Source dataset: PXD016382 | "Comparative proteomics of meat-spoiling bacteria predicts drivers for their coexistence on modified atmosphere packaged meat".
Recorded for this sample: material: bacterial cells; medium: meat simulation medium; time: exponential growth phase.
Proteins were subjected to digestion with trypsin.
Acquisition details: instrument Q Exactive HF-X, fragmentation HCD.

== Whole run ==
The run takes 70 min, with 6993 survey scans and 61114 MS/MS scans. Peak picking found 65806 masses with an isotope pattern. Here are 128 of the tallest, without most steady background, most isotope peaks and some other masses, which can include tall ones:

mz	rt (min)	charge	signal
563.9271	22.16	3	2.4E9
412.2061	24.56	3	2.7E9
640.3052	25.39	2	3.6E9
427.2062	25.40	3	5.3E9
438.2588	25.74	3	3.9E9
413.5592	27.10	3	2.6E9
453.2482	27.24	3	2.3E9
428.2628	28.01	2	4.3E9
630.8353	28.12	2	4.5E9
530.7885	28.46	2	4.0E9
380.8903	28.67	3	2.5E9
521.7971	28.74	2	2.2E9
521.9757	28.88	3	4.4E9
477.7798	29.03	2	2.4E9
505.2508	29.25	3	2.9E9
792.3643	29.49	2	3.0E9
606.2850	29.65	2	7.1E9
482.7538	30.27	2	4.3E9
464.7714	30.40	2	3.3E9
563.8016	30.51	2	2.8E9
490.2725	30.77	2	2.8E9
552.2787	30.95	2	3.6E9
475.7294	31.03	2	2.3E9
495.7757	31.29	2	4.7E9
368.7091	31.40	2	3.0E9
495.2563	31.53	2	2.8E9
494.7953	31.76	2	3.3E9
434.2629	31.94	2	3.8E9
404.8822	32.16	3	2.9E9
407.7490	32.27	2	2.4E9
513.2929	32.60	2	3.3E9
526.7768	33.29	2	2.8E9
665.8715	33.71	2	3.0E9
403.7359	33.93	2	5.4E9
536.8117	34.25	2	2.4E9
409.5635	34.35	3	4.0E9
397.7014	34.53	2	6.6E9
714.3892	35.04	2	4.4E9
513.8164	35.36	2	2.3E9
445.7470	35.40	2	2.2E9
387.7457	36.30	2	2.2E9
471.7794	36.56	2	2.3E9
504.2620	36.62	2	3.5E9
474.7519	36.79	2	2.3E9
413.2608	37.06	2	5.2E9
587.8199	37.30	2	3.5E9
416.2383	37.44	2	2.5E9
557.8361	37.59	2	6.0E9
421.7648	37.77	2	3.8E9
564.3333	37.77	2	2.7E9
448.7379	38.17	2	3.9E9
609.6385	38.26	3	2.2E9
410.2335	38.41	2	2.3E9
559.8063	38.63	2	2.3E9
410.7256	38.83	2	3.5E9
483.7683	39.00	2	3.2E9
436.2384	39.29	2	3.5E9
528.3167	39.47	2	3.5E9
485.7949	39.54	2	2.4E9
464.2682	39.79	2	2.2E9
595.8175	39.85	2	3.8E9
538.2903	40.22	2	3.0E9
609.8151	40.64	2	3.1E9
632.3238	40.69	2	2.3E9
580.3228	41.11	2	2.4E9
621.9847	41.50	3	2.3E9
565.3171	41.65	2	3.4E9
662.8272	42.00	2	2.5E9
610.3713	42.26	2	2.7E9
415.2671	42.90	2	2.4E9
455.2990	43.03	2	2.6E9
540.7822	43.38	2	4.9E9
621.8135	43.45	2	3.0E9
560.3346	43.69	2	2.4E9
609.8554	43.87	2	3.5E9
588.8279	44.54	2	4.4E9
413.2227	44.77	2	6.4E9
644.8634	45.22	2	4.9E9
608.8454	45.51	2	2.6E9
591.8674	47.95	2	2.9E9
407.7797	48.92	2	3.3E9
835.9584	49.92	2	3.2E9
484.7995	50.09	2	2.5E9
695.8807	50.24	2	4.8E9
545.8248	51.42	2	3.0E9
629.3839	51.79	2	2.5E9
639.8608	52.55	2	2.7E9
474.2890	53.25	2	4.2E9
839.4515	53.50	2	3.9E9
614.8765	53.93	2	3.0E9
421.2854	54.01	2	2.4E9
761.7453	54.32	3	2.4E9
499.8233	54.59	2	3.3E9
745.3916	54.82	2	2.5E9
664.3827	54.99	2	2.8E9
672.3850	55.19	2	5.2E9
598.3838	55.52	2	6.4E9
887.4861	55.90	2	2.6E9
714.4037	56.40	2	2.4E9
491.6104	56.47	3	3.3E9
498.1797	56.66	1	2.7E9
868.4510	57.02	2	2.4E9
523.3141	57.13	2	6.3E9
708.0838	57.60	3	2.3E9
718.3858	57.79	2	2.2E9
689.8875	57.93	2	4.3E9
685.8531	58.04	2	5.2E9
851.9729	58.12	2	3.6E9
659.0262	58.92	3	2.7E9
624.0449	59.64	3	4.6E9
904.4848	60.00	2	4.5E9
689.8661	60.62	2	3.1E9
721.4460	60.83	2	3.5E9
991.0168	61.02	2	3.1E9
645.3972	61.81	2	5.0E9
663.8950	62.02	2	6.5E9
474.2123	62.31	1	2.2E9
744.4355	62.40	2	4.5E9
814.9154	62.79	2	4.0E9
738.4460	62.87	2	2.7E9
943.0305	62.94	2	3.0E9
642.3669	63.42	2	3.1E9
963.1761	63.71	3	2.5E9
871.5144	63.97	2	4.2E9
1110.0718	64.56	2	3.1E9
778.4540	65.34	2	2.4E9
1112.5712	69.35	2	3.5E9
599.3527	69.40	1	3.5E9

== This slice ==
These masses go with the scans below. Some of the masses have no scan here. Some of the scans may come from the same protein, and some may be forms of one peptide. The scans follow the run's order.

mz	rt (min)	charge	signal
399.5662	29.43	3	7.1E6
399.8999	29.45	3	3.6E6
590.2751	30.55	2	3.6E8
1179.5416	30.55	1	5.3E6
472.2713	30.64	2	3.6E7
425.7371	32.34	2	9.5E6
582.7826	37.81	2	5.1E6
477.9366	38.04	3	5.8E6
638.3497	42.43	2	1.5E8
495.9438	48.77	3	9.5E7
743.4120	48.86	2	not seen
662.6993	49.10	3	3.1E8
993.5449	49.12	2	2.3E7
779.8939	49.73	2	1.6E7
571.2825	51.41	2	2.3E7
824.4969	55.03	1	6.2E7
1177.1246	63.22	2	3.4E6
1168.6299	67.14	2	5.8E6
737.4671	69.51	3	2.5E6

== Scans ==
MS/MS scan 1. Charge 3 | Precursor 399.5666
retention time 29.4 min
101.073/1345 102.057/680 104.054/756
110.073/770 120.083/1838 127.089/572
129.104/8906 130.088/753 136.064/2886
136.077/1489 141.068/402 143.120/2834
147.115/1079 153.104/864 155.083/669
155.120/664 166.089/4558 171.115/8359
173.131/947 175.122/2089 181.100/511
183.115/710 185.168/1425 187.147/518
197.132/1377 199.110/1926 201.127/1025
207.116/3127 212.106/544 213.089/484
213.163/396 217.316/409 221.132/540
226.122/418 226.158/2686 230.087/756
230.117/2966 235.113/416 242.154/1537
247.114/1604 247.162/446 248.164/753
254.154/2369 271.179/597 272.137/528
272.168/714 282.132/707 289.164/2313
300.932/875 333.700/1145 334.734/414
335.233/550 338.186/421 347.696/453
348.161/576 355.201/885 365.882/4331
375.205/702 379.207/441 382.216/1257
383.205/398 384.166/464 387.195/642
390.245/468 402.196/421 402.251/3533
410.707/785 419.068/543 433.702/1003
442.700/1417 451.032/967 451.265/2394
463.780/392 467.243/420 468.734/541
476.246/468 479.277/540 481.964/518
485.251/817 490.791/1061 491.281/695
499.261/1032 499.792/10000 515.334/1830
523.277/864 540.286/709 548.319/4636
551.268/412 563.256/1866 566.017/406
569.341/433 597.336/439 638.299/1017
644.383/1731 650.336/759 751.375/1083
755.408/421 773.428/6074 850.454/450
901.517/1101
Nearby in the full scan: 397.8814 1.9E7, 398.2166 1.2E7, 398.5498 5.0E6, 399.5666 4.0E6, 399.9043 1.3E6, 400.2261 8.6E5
Match: TPPKEEIINR
Confidence: 50%
Alternatives: TPPKEELINR (confidence 50%)
Source protein: 3-dehydroquinate dehydratase (aroD, A0AAW8RCQ5)
Assigned peaks for the first candidate: 102.06 imm. E, 171.12 a2, 175.12 y1, 181.10 b2-H2O, 199.11 b2, 272.14 y2-NH3, 289.16 y2, 355.20 internal-PKE, 365.88 y9^3+, 387.20 internal-KEE, 402.25 y3, 451.27 y7^2+, 490.79 y8-H2O^2+, 491.28 y8-NH3^2+, 499.79 y8^2+, 515.33 y4, 548.32 y9^2+, 597.34 internal-PKEEI, 644.38 y5, 755.41 y6-H2O, 773.43 y6, 901.52 y7

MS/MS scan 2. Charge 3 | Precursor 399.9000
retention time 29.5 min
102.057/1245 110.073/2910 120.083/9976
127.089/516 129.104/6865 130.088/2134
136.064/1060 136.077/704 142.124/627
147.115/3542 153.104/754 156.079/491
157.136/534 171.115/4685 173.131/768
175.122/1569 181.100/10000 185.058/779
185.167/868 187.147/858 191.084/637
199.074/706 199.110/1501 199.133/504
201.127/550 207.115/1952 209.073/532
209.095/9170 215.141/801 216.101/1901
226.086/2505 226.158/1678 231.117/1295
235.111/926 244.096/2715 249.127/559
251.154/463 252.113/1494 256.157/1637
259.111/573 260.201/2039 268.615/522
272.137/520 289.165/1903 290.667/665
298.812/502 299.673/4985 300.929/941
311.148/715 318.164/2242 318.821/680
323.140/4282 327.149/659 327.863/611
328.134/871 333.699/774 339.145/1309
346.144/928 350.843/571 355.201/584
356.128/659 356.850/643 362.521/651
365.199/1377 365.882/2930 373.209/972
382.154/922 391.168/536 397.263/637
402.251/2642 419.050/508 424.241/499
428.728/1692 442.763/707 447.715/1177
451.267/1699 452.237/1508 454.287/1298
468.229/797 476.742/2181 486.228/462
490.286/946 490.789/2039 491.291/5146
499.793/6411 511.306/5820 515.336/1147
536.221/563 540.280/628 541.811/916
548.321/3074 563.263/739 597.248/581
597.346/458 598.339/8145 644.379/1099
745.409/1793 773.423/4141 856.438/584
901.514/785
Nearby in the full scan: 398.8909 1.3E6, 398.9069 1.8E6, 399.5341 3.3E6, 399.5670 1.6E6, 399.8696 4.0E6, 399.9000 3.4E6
Match: TPPKEEIINR with an M+1 precursor
Confidence: 50%
Alternatives: TPPKEELINR with an M+1 precursor (confidence 50%)
Source protein: 3-dehydroquinate dehydratase (aroD, A0AAW8RCQ5)
Assigned peaks for the first candidate: 102.06 imm. E, 171.12 a2, 175.12 y1, 181.10 b2-H2O, 199.11 b2, 272.14 y2-NH3, 289.17 y2, 355.20 internal-PKE, 365.88 y9^3+, 402.25 y3, 451.27 y7^2+, 490.79 y8-H2O^2+, 491.29 y8-H2O^2+ 13C, 499.79 y8^2+, 515.34 y4, 548.32 y9^2+, 644.38 y5, 773.42 y6, 901.51 y7

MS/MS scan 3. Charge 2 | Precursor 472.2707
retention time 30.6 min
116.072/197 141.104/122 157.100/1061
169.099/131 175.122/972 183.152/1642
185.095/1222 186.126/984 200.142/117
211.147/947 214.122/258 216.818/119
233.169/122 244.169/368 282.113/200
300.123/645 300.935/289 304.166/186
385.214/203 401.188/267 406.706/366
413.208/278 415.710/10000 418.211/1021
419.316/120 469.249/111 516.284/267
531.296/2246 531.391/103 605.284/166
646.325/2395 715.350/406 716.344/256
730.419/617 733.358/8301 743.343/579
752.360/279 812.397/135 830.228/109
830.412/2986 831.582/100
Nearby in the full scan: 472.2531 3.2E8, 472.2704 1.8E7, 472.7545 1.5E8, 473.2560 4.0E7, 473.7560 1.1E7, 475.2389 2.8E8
Match: unidentified

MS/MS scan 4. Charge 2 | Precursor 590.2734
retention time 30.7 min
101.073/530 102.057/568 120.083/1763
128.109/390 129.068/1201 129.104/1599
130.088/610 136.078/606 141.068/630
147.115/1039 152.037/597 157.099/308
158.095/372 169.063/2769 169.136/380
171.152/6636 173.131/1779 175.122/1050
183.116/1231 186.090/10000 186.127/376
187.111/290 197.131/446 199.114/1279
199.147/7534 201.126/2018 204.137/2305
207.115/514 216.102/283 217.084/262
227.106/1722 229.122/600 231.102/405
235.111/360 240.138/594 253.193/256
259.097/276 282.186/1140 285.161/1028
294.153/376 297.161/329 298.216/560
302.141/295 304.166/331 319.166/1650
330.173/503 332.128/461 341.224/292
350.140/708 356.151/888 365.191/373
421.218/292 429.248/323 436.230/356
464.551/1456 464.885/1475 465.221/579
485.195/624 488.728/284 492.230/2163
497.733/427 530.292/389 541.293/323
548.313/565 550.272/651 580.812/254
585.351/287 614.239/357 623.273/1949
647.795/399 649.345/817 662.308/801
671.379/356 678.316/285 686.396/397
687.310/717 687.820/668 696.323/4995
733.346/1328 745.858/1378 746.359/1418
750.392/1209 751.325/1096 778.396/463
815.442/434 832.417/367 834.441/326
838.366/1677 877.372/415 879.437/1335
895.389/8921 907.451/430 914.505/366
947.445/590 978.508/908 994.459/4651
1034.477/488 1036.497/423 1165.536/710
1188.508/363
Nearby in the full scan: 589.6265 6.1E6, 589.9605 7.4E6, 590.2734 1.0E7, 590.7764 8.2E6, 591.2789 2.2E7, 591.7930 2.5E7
Match: GQVGSQMGMER
Confidence: 99%
Source protein: Uridylate kinase (pyrH, A0A2R7ZZS6)
Assigned peaks: 101.07 imm. Q, 102.06 imm. E, 158.10 a2, 169.06 b2-NH3, 175.12 y1, 186.09 b2, 285.16 b3, 304.17 y2, 488.73 y9-H2O^2+, 492.23 y4, 497.73 y9^2+, 623.27 y5, 838.37 y7, 877.37 y8-H2O, 895.39 y8, 994.46 y9

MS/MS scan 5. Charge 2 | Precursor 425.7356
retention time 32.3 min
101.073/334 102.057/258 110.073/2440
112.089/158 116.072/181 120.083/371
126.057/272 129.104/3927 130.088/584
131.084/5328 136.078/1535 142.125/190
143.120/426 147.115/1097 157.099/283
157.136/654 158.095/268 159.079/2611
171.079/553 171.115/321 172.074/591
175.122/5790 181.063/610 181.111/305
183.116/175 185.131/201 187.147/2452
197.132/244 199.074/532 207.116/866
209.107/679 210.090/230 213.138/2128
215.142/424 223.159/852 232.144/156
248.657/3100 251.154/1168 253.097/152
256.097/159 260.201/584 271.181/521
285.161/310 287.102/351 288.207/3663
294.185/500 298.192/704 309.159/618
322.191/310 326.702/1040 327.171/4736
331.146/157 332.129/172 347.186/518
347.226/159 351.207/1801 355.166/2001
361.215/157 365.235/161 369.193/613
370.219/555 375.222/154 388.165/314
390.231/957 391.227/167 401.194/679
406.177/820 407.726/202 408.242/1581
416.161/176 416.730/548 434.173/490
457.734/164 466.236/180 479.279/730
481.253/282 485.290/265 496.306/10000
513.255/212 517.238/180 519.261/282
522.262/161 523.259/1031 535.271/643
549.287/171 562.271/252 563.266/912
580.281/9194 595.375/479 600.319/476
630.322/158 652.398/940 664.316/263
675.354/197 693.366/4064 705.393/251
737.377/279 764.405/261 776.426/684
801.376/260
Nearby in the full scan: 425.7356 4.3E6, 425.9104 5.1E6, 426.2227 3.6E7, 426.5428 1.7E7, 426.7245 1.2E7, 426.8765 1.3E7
Match: no peptide assigned

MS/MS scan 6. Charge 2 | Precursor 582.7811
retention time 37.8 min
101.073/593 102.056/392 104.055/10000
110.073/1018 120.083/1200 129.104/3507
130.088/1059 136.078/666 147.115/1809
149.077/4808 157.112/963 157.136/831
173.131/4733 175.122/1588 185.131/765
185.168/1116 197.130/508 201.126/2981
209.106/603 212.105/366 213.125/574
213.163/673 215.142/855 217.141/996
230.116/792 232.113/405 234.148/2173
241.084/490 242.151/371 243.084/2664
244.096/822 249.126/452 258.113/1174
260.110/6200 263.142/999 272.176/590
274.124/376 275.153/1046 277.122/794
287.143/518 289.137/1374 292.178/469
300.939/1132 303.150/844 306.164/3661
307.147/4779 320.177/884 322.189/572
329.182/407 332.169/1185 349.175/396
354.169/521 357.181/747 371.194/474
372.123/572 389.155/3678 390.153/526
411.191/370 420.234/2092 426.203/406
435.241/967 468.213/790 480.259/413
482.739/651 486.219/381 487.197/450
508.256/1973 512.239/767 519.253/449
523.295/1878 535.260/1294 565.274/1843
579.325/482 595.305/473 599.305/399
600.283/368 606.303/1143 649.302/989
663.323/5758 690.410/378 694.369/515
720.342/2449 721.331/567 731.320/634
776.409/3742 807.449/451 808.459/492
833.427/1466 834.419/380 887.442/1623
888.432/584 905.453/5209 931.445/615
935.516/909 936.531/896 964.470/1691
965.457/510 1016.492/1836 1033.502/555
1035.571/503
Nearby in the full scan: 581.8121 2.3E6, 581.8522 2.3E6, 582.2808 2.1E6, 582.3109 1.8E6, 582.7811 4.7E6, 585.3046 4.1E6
Match: MQELGADIC[+57.0215]K
Confidence: 99%
Source protein: 3-dehydroquinate dehydratase (aroD, A0AAW8RCQ5)
Assigned peaks: 101.07 imm. Q, 102.06 imm. E, 104.06 imm. M, 129.10 y1-H2O, 130.09 y1-NH3, 147.12 y1, 230.12 internal-QE-CO, 232.11 a2, 242.15 internal-LGA, 243.08 b2-NH3, 244.10 internal-GAD, 258.11 internal-QE, 260.11 b2, 274.12 internal-IC[+57.0215], 289.14 y2-H2O, 307.15 y2, 357.18 internal-LGAD, 389.16 b3, 420.23 y3, 508.26 y9-H2O^2+, 535.26 y4, 606.30 y5, 663.32 y6, 776.41 y7, 887.44 y8-H2O, 888.43 y8-NH3, 905.45 y8, 1016.49 y9-NH3

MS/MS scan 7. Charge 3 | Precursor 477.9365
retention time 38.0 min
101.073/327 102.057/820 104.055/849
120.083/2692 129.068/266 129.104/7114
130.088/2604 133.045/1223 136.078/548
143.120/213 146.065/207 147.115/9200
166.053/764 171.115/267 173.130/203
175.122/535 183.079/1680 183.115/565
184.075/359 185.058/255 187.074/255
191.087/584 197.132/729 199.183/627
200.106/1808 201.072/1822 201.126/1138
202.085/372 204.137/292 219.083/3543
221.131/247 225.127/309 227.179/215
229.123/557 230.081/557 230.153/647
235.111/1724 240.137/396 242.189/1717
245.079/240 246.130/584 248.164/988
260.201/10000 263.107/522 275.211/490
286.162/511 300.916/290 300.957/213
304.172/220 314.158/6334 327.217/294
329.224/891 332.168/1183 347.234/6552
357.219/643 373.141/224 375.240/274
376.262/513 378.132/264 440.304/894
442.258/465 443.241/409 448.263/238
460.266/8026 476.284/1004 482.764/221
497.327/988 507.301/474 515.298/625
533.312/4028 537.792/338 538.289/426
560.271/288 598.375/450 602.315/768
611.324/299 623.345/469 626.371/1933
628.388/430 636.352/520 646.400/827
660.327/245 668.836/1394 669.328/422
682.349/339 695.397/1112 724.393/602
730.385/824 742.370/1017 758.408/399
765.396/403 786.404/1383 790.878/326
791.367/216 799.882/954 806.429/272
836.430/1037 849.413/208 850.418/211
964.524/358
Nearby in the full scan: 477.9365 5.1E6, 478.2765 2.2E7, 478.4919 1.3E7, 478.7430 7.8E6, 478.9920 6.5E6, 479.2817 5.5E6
Match: RVALGEC[+57.0215]IGTTVR
Confidence: 90%
Source protein: Uridylate kinase (pyrH, A0A2R7ZZS6)
Assigned peaks: 102.06 imm. E, 120.08 b2-NH3^2+, 133.05 imm. C(cam), 175.12 y1, 327.22 b3, 375.24 y3, 440.30 b4, 476.28 y4, 497.33 b5, 515.30 y5-H2O, 533.31 y5, 598.38 a6, 626.37 b6, 628.39 y6-H2O, 646.40 y6, 758.41 a7, 786.40 b7, 806.43 y7

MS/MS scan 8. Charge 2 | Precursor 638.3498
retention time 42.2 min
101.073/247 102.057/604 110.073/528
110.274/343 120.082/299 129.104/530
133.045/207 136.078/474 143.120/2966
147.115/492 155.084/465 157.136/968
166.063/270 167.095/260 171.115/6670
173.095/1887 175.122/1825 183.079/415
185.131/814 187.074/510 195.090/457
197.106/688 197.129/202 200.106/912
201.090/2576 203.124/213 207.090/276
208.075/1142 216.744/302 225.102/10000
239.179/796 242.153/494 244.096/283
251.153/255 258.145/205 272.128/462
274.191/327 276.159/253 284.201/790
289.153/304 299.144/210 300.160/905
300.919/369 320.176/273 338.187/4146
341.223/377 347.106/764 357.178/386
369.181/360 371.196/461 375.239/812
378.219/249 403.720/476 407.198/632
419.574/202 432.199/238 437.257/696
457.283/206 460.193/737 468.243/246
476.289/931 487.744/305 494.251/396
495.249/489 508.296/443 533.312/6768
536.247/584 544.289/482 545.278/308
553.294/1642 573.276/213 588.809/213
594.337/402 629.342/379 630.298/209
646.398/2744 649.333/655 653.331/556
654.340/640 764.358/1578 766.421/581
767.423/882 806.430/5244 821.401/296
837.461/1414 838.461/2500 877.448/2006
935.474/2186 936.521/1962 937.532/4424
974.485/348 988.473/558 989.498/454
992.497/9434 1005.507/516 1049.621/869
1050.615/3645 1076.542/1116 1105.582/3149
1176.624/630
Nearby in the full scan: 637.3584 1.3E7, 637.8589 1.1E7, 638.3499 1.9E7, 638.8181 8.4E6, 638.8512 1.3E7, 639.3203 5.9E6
Compared with scan 7, the neutral mass is about 156.10 Da lighter. Shared peaks include scan 7's y1, y3, y4, y5, y6 and y7. Moved by the same mass: that scan's b3 to 171.12 (b2 here), b4 to 284.20 (b3 here), b5 to 341.22 (b4 here), b7 to 630.30 (b6 here).
Match: VALGEC[+57.0215]IGTTVR
Confidence: 99%
Source protein: Uridylate kinase (pyrH, A0A2R7ZZS6)
Assigned peaks: 102.06 imm. E, 133.05 imm. C(cam), 143.12 a2, 157.14 internal-AL-CO, 171.12 b2, 175.12 y1, 185.13 internal-AL, 187.07 internal-GE, 242.15 internal-ALG, 274.19 y2, 284.20 b3, 300.16 internal-LGE, 341.22 b4, 347.11 internal-GEC[+57.0215], 371.20 internal-ALGE, 375.24 y3, 403.72 y7^2+, 432.20 internal-C[+57.0215]IGT, 460.19 internal-LGEC[+57.0215], 468.24 y8^2+, 476.29 y4, 487.74 y9-H2O^2+, 533.31 y5, 544.29 y10-H2O^2+, 553.29 y10^2+, 588.81 y11^2+, 629.34 parent-H2O^2+, 630.30 b6, 646.40 y6, 806.43 y7, 935.47 y8, 974.49 y9-H2O, 992.50 y9, 1105.58 y10, 1176.62 y11
Looks chimeric with: SHIVAITFTER (2+, m/z 637.36): 225.10 b2, 338.19 b3, 437.26 b4, 508.30 b5, 653.33 y5, 766.42 y6, 837.46 y7, 936.52 y8

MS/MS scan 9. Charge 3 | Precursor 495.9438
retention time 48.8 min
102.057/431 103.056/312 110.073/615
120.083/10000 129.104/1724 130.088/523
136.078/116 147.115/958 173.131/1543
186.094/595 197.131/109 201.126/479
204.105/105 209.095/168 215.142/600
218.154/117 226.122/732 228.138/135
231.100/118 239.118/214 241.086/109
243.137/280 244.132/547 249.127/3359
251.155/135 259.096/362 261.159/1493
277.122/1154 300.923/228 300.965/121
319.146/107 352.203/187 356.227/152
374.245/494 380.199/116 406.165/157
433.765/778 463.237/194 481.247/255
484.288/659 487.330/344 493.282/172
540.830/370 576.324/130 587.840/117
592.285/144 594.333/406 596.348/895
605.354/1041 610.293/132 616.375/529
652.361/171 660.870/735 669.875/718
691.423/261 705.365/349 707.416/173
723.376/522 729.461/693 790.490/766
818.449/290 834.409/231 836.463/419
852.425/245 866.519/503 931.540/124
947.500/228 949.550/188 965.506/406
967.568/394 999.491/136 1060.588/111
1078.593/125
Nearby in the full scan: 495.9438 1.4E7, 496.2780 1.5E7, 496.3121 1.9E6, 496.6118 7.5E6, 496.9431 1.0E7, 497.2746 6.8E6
Match: FEELTHLEIINK
Confidence: 99%
Source protein: Uridylate kinase (pyrH, A0A2R7ZZS6)
Assigned peaks: 102.06 imm. E, 110.07 imm. H, 120.08 imm. F, 129.10 y1-H2O, 130.09 y1-NH3, 147.12 y1, 197.13 internal-LT-H2O, 215.14 internal-LT, 228.14 internal-IN, 231.10 internal-EE-CO, 239.12 internal-TH, 241.09 internal-EE-H2O, 243.14 internal-EL, 244.13 y2-NH3, 249.13 a2, 251.16 internal-HL, 259.10 internal-EE, 261.16 y2, 277.12 b2, 352.20 internal-LTH, 356.23 y6-H2O^2+, 374.25 y3, 380.20 internal-HLE, 406.17 b3, 433.77 y7^2+, 481.25 internal-ELTH, 484.29 y8^2+, 487.33 y4, 493.28 internal-HLEI, 540.83 y9^2+, 596.35 y10-H2O^2+, 605.35 y10^2+, 616.38 y5, 660.87 y11-H2O^2+, 669.88 y11^2+, 729.46 y6, 866.52 y7, 949.55 y8-H2O, 967.57 y8, 999.49 b8

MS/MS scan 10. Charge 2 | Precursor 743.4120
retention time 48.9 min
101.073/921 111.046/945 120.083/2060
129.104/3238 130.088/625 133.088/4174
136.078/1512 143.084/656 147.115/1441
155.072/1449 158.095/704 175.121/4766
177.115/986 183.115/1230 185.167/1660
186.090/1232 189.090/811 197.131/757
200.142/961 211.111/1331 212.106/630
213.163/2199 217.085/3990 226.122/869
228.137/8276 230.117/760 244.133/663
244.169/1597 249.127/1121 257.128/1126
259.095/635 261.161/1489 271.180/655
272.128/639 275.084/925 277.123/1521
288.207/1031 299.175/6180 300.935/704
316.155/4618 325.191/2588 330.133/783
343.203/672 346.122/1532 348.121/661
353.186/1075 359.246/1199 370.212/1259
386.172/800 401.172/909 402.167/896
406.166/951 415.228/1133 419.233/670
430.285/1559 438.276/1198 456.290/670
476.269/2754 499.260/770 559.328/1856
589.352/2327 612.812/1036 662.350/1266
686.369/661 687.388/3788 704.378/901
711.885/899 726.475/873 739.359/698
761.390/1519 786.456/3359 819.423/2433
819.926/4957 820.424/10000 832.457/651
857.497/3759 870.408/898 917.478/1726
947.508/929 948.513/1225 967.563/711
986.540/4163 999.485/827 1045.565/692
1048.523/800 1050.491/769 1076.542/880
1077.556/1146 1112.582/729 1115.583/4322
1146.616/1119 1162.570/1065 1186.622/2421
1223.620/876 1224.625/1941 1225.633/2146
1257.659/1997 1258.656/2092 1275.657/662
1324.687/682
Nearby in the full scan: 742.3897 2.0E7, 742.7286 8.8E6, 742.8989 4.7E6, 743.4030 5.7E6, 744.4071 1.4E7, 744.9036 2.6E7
The same neutral mass as scan 9, in a different charge state and at about the same time. Recurring here: that scan's b2, b3, b8, y1, y2 and y8.
Match: FEELTHLEIINK
Confidence: 90%
Source protein: Uridylate kinase (pyrH, A0A2R7ZZS6)
Assigned peaks: 120.08 imm. F, 129.10 y1-H2O, 130.09 y1-NH3, 147.12 y1, 244.13 y2-NH3, 249.13 a2, 261.16 y2, 277.12 b2, 406.17 b3, 739.36 b6-H2O, 967.56 y8, 999.49 b8, 1112.58 b9, 1225.63 b10
Looks chimeric with: LNAAEEAVQEAAIR (2+, m/z 742.90): 175.12 y1, 228.14 b2, 288.21 y2, 299.18 b3, 359.25 y3, 370.21 b4, 430.29 y4, 499.26 b5, 559.33 y5, 687.39 y6, 786.46 y7, 857.50 y8, 986.54 y9, 1115.58 y10, 1186.62 y11, 1257.66 y12

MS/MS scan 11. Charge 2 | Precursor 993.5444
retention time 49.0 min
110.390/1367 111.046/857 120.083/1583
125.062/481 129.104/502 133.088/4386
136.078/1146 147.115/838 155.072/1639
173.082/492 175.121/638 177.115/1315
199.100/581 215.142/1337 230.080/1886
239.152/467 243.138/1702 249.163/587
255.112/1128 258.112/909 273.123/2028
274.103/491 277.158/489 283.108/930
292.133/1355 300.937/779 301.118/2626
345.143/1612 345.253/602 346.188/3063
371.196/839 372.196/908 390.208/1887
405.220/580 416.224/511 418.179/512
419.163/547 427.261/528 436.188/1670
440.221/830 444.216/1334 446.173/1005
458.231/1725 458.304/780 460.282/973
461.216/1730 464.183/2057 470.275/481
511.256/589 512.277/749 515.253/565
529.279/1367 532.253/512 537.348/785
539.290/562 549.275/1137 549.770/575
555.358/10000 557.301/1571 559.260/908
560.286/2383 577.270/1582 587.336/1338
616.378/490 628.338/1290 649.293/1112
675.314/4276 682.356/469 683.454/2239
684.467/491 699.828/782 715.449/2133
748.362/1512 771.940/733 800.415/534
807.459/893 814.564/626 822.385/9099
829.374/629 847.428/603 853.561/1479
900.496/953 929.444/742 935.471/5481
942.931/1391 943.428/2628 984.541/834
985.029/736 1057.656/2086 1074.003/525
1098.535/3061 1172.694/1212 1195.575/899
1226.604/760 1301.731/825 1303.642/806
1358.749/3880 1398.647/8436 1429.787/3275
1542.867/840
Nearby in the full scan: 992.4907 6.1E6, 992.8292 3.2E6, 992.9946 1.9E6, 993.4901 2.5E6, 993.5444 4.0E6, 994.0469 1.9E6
Match: VSGEALAGEDGFGIKPPTIK
Confidence: 99%
Source protein: Uridylate kinase (pyrH, A0A2R7ZZS6)
Assigned peaks: 120.08 imm. F, 129.10 y1-H2O, 147.12 y1, 258.11 internal-GEA, 345.14 internal-SGEA, 371.20 internal-GEAL, 444.22 b5, 458.30 y4, 537.35 y5-H2O, 539.29 b6-H2O, 555.36 y5, 557.30 b6, 628.34 b7, 683.45 y6, 771.94 y15^2+, 807.46 y16^2+, 853.56 y8, 900.50 y18^2+, 984.54 parent-H2O^2+, 985.03 parent-NH3^2+, 1057.66 y10, 1301.73 y12, 1303.64 b14, 1358.75 y13, 1429.79 y14, 1542.87 y15

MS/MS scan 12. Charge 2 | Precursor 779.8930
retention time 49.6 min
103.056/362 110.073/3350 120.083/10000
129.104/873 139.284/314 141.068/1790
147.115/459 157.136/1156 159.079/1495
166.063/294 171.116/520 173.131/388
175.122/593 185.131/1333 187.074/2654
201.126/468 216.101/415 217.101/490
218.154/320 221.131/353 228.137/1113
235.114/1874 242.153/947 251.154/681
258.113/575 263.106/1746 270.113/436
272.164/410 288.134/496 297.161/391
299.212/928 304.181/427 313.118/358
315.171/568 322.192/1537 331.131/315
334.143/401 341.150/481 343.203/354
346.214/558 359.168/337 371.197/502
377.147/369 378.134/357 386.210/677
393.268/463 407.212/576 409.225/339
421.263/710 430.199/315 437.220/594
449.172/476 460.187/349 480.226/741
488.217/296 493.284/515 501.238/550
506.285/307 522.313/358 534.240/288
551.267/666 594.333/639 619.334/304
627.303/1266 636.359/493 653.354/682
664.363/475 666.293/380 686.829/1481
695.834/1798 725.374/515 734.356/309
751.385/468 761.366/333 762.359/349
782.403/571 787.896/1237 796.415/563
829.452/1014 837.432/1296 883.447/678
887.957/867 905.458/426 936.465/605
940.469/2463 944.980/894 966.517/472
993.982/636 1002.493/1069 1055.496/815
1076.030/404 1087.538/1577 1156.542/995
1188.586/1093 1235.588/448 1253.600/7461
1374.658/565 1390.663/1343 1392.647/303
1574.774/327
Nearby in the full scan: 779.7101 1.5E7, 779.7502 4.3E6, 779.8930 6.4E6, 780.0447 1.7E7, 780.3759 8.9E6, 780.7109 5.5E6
Match: IAGETFGSAMTFGAAK
Confidence: 90%
Alternatives: LAGETFGSAMTFGAAK (confidence 10%)
Source protein: 3-dehydroquinate dehydratase (aroD, A0AAW8RCQ5)
Assigned peaks for the first candidate: 120.08 imm. F, 129.10 y1-H2O, 147.12 y1, 157.14 a2, 185.13 b2, 201.13 y2-NH3, 216.10 internal-GSA, 218.15 y2, 242.15 b3, 258.11 internal-AGE, 272.16 y3-NH3, 343.20 a4, 346.21 y4, 371.20 b4, 493.28 y5, 594.33 y6, 725.37 y7, 796.42 y8, 883.45 y9, 940.47 y10, 1087.54 y11, 1188.59 y12, 1374.66 y14

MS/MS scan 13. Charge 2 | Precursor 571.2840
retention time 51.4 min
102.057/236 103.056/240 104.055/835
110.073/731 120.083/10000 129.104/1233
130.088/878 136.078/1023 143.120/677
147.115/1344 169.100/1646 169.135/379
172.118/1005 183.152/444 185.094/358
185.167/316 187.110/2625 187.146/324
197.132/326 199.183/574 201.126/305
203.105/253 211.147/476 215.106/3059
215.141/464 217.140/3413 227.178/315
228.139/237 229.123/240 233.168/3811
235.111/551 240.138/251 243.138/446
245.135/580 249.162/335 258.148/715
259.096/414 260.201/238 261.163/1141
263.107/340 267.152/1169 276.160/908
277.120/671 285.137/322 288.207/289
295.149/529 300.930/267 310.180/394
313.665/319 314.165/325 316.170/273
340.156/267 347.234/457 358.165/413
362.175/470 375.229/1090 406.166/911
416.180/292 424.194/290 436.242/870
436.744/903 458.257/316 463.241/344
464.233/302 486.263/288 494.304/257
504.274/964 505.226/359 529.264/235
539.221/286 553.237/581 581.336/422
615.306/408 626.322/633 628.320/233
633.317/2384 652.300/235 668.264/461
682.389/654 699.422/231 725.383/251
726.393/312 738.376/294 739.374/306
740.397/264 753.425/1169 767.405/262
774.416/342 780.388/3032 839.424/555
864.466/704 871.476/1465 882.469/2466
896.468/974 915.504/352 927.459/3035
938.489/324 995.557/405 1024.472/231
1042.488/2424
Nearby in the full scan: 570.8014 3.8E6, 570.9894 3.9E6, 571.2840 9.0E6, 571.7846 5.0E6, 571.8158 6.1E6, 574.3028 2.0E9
Match: VDFFEEVEK
Confidence: 99%
Source protein: 3-dehydroquinate dehydratase (aroD, A0AAW8RCQ5)
Assigned peaks: 102.06 imm. E, 120.08 imm. F, 129.10 y1-H2O, 130.09 y1-NH3, 147.12 y1, 187.11 a2, 201.13 internal-EV-CO, 215.11 b2, 229.12 internal-EV, 235.11 internal-DF-CO, 258.15 y2-H2O, 259.10 internal-EE, 263.11 internal-DF, 267.15 internal-FF-CO, 276.16 y2, 277.12 internal-FE, 295.15 internal-FF, 340.16 internal-EEV-H2O, 358.17 internal-EEV, 362.18 b3, 375.23 y3, 406.17 internal-FEE, 424.19 internal-FFE, 464.23 y7^2+, 486.26 y4-H2O, 504.27 y4, 539.22 internal-DFFE, 553.24 internal-FFEE, 615.31 y5-H2O, 633.32 y5, 780.39 y6, 927.46 y7, 1024.47 y8-H2O, 1042.49 y8
Looks chimeric with: FLEATSFSLK (2+, m/z 571.82): 260.20 y2, 261.16 b2, 347.23 y3, 494.30 y4, 581.34 y5, 682.39 y6, 753.43 y7, 882.47 y8, 995.56 y9

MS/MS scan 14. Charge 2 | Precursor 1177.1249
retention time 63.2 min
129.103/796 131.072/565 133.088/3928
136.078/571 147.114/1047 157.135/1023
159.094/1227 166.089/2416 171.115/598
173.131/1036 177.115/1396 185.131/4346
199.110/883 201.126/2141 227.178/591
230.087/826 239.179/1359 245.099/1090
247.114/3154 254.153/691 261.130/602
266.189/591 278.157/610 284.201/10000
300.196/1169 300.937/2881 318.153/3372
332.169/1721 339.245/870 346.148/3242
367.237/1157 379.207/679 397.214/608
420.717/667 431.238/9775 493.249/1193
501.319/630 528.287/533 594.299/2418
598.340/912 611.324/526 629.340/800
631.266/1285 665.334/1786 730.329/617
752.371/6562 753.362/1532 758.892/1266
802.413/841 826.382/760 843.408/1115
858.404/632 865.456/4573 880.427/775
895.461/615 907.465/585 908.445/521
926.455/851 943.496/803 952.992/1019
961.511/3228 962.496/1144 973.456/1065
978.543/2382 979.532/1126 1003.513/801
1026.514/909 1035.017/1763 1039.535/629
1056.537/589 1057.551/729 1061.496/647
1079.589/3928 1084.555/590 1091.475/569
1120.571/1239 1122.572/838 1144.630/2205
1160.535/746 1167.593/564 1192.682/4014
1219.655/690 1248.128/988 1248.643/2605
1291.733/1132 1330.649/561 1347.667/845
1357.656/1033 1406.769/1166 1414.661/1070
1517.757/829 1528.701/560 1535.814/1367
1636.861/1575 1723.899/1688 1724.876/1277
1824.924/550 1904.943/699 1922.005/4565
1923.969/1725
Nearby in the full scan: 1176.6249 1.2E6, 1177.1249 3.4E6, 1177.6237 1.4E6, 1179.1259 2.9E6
Match: IAVM[+15.9949]PTSTEDVLTLLSATNTMK with an M+1 precursor
Confidence: 99%
Source protein: 3-dehydroquinate dehydratase (aroD, A0AAW8RCQ5)
Assigned peaks: 129.10 y1-H2O, 147.11 y1, 157.14 a2, 171.12 internal-AV, 173.13 internal-LS-CO, 185.13 b2, 199.11 internal-PT, 201.13 internal-LS, 227.18 internal-LL, 245.10 internal-M[+15.9949]P, 247.11 internal-VM[+15.9949], 261.13 y2-NH3, 266.19 b3-H2O, 278.16 y2, 284.20 b3, 318.15 internal-AVM[+15.9949], 346.15 internal-M[+15.9949]PT, 367.24 b4-CH4SO, 379.21 y3, 431.24 b4, 493.25 y4, 528.29 b5, 594.30 y5, 611.32 b6-H2O, 629.34 b6, 631.27 internal-PTSTED, 665.33 y6, 752.37 y7, 865.46 y8, 952.99 y18-NH3^2+, 961.51 y18^2+, 978.54 y9, 1026.51 y19-NH3^2+, 1035.02 y19^2+, 1061.50 b10, 1079.59 y10, 1084.56 y20^2+, 1192.68 y11, 1291.73 y12, 1406.77 y13, 1535.81 y14, 1636.86 y15, 1723.90 y16, 1824.92 y17, 1922.01 y18

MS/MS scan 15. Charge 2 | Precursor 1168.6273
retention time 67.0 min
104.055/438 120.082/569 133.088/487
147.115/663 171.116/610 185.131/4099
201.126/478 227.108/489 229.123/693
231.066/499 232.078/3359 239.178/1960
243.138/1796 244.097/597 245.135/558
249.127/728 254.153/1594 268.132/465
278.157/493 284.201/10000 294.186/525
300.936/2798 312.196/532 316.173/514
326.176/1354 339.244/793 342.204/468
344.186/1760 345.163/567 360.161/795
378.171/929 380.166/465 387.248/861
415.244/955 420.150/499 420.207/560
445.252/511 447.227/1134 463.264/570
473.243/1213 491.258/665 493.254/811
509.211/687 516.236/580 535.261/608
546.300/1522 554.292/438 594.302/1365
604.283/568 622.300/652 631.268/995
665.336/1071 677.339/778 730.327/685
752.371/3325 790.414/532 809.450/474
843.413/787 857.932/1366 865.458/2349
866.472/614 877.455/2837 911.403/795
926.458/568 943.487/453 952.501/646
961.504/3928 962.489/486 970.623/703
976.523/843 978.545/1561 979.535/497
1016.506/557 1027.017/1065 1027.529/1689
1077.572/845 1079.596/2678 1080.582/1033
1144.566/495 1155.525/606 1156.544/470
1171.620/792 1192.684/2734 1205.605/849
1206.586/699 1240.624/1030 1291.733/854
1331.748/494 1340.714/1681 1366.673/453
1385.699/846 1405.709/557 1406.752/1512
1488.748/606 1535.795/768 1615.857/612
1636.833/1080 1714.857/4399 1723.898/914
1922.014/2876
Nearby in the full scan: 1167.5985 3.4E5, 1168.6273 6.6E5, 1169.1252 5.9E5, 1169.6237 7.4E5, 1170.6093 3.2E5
Match: IAVMPTSTEDVLTLLSATNTMK
Confidence: 99%
Source protein: 3-dehydroquinate dehydratase (aroD, A0AAW8RCQ5)
Assigned peaks: 104.06 imm. M, 147.12 y1, 171.12 internal-AV, 185.13 b2, 201.13 internal-LS, 278.16 y2, 284.20 b3, 387.25 a4, 415.24 b4, 493.25 y4, 516.24 internal-PTSTE, 594.30 y5, 631.27 internal-PTSTED, 665.34 y6, 752.37 y7, 865.46 y8, 952.50 y18-H2O^2+, 961.50 y18^2+, 978.55 y9, 1027.02 y19^2+, 1079.60 y10, 1144.57 b11, 1192.68 y11, 1291.73 y12, 1340.71 b13-H2O, 1406.75 y13, 1535.80 y14, 1723.90 y16, 1922.01 y18

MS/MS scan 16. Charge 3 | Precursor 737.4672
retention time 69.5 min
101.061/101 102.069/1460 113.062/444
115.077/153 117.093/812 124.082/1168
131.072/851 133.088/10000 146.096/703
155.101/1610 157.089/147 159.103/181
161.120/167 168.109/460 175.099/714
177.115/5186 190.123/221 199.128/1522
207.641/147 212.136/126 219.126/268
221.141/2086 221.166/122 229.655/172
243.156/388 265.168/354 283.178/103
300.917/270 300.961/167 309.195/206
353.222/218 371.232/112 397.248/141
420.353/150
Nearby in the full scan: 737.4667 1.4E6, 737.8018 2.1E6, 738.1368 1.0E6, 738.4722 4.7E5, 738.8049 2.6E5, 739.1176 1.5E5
Match: no peptide assigned

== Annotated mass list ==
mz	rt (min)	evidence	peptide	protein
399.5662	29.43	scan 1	TPPKEEIINR (I or L uncertain)	aroD
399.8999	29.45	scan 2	TPPKEEIINR with an M+1 precursor (I or L uncertain)	aroD
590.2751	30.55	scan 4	GQVGSQMGMER	pyrH
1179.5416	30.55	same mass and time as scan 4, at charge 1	GQVGSQMGMER	pyrH
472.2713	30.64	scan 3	unknown	-
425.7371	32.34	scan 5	unknown	-
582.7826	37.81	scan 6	MQELGADIC[+57.0215]K	aroD
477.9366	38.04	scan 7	RVALGEC[+57.0215]IGTTVR	pyrH
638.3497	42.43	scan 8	VALGEC[+57.0215]IGTTVR	pyrH
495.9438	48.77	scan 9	FEELTHLEIINK	pyrH
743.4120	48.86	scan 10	FEELTHLEIINK	pyrH
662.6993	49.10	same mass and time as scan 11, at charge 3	VSGEALAGEDGFGIKPPTIK	pyrH
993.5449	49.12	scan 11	VSGEALAGEDGFGIKPPTIK	pyrH
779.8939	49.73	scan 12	IAGETFGSAMTFGAAK	aroD
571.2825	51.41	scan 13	VDFFEEVEK	aroD
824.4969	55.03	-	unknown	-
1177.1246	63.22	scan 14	IAVM[+15.9949]PTSTEDVLTLLSATNTMK with an M+1 precursor	aroD
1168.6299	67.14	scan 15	IAVMPTSTEDVLTLLSATNTMK	aroD
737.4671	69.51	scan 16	unknown	-

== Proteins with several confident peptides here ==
- Scans 1, 2, 6, 12, 13, 14 and 15: 5 peptides of 3-dehydroquinate dehydratase (aroD, A0AAW8RCQ5). These scans cover residues 49-57, 148-157, 161-192 and 214-229 of its 253 residues.
- Scans 4, 7, 8, 9, 10 and 11: 5 peptides of Uridylate kinase (pyrH, A0A2R7ZZS6). These scans cover residues 13-32, 60-70, 182-193 and 226-238 of its 240 residues.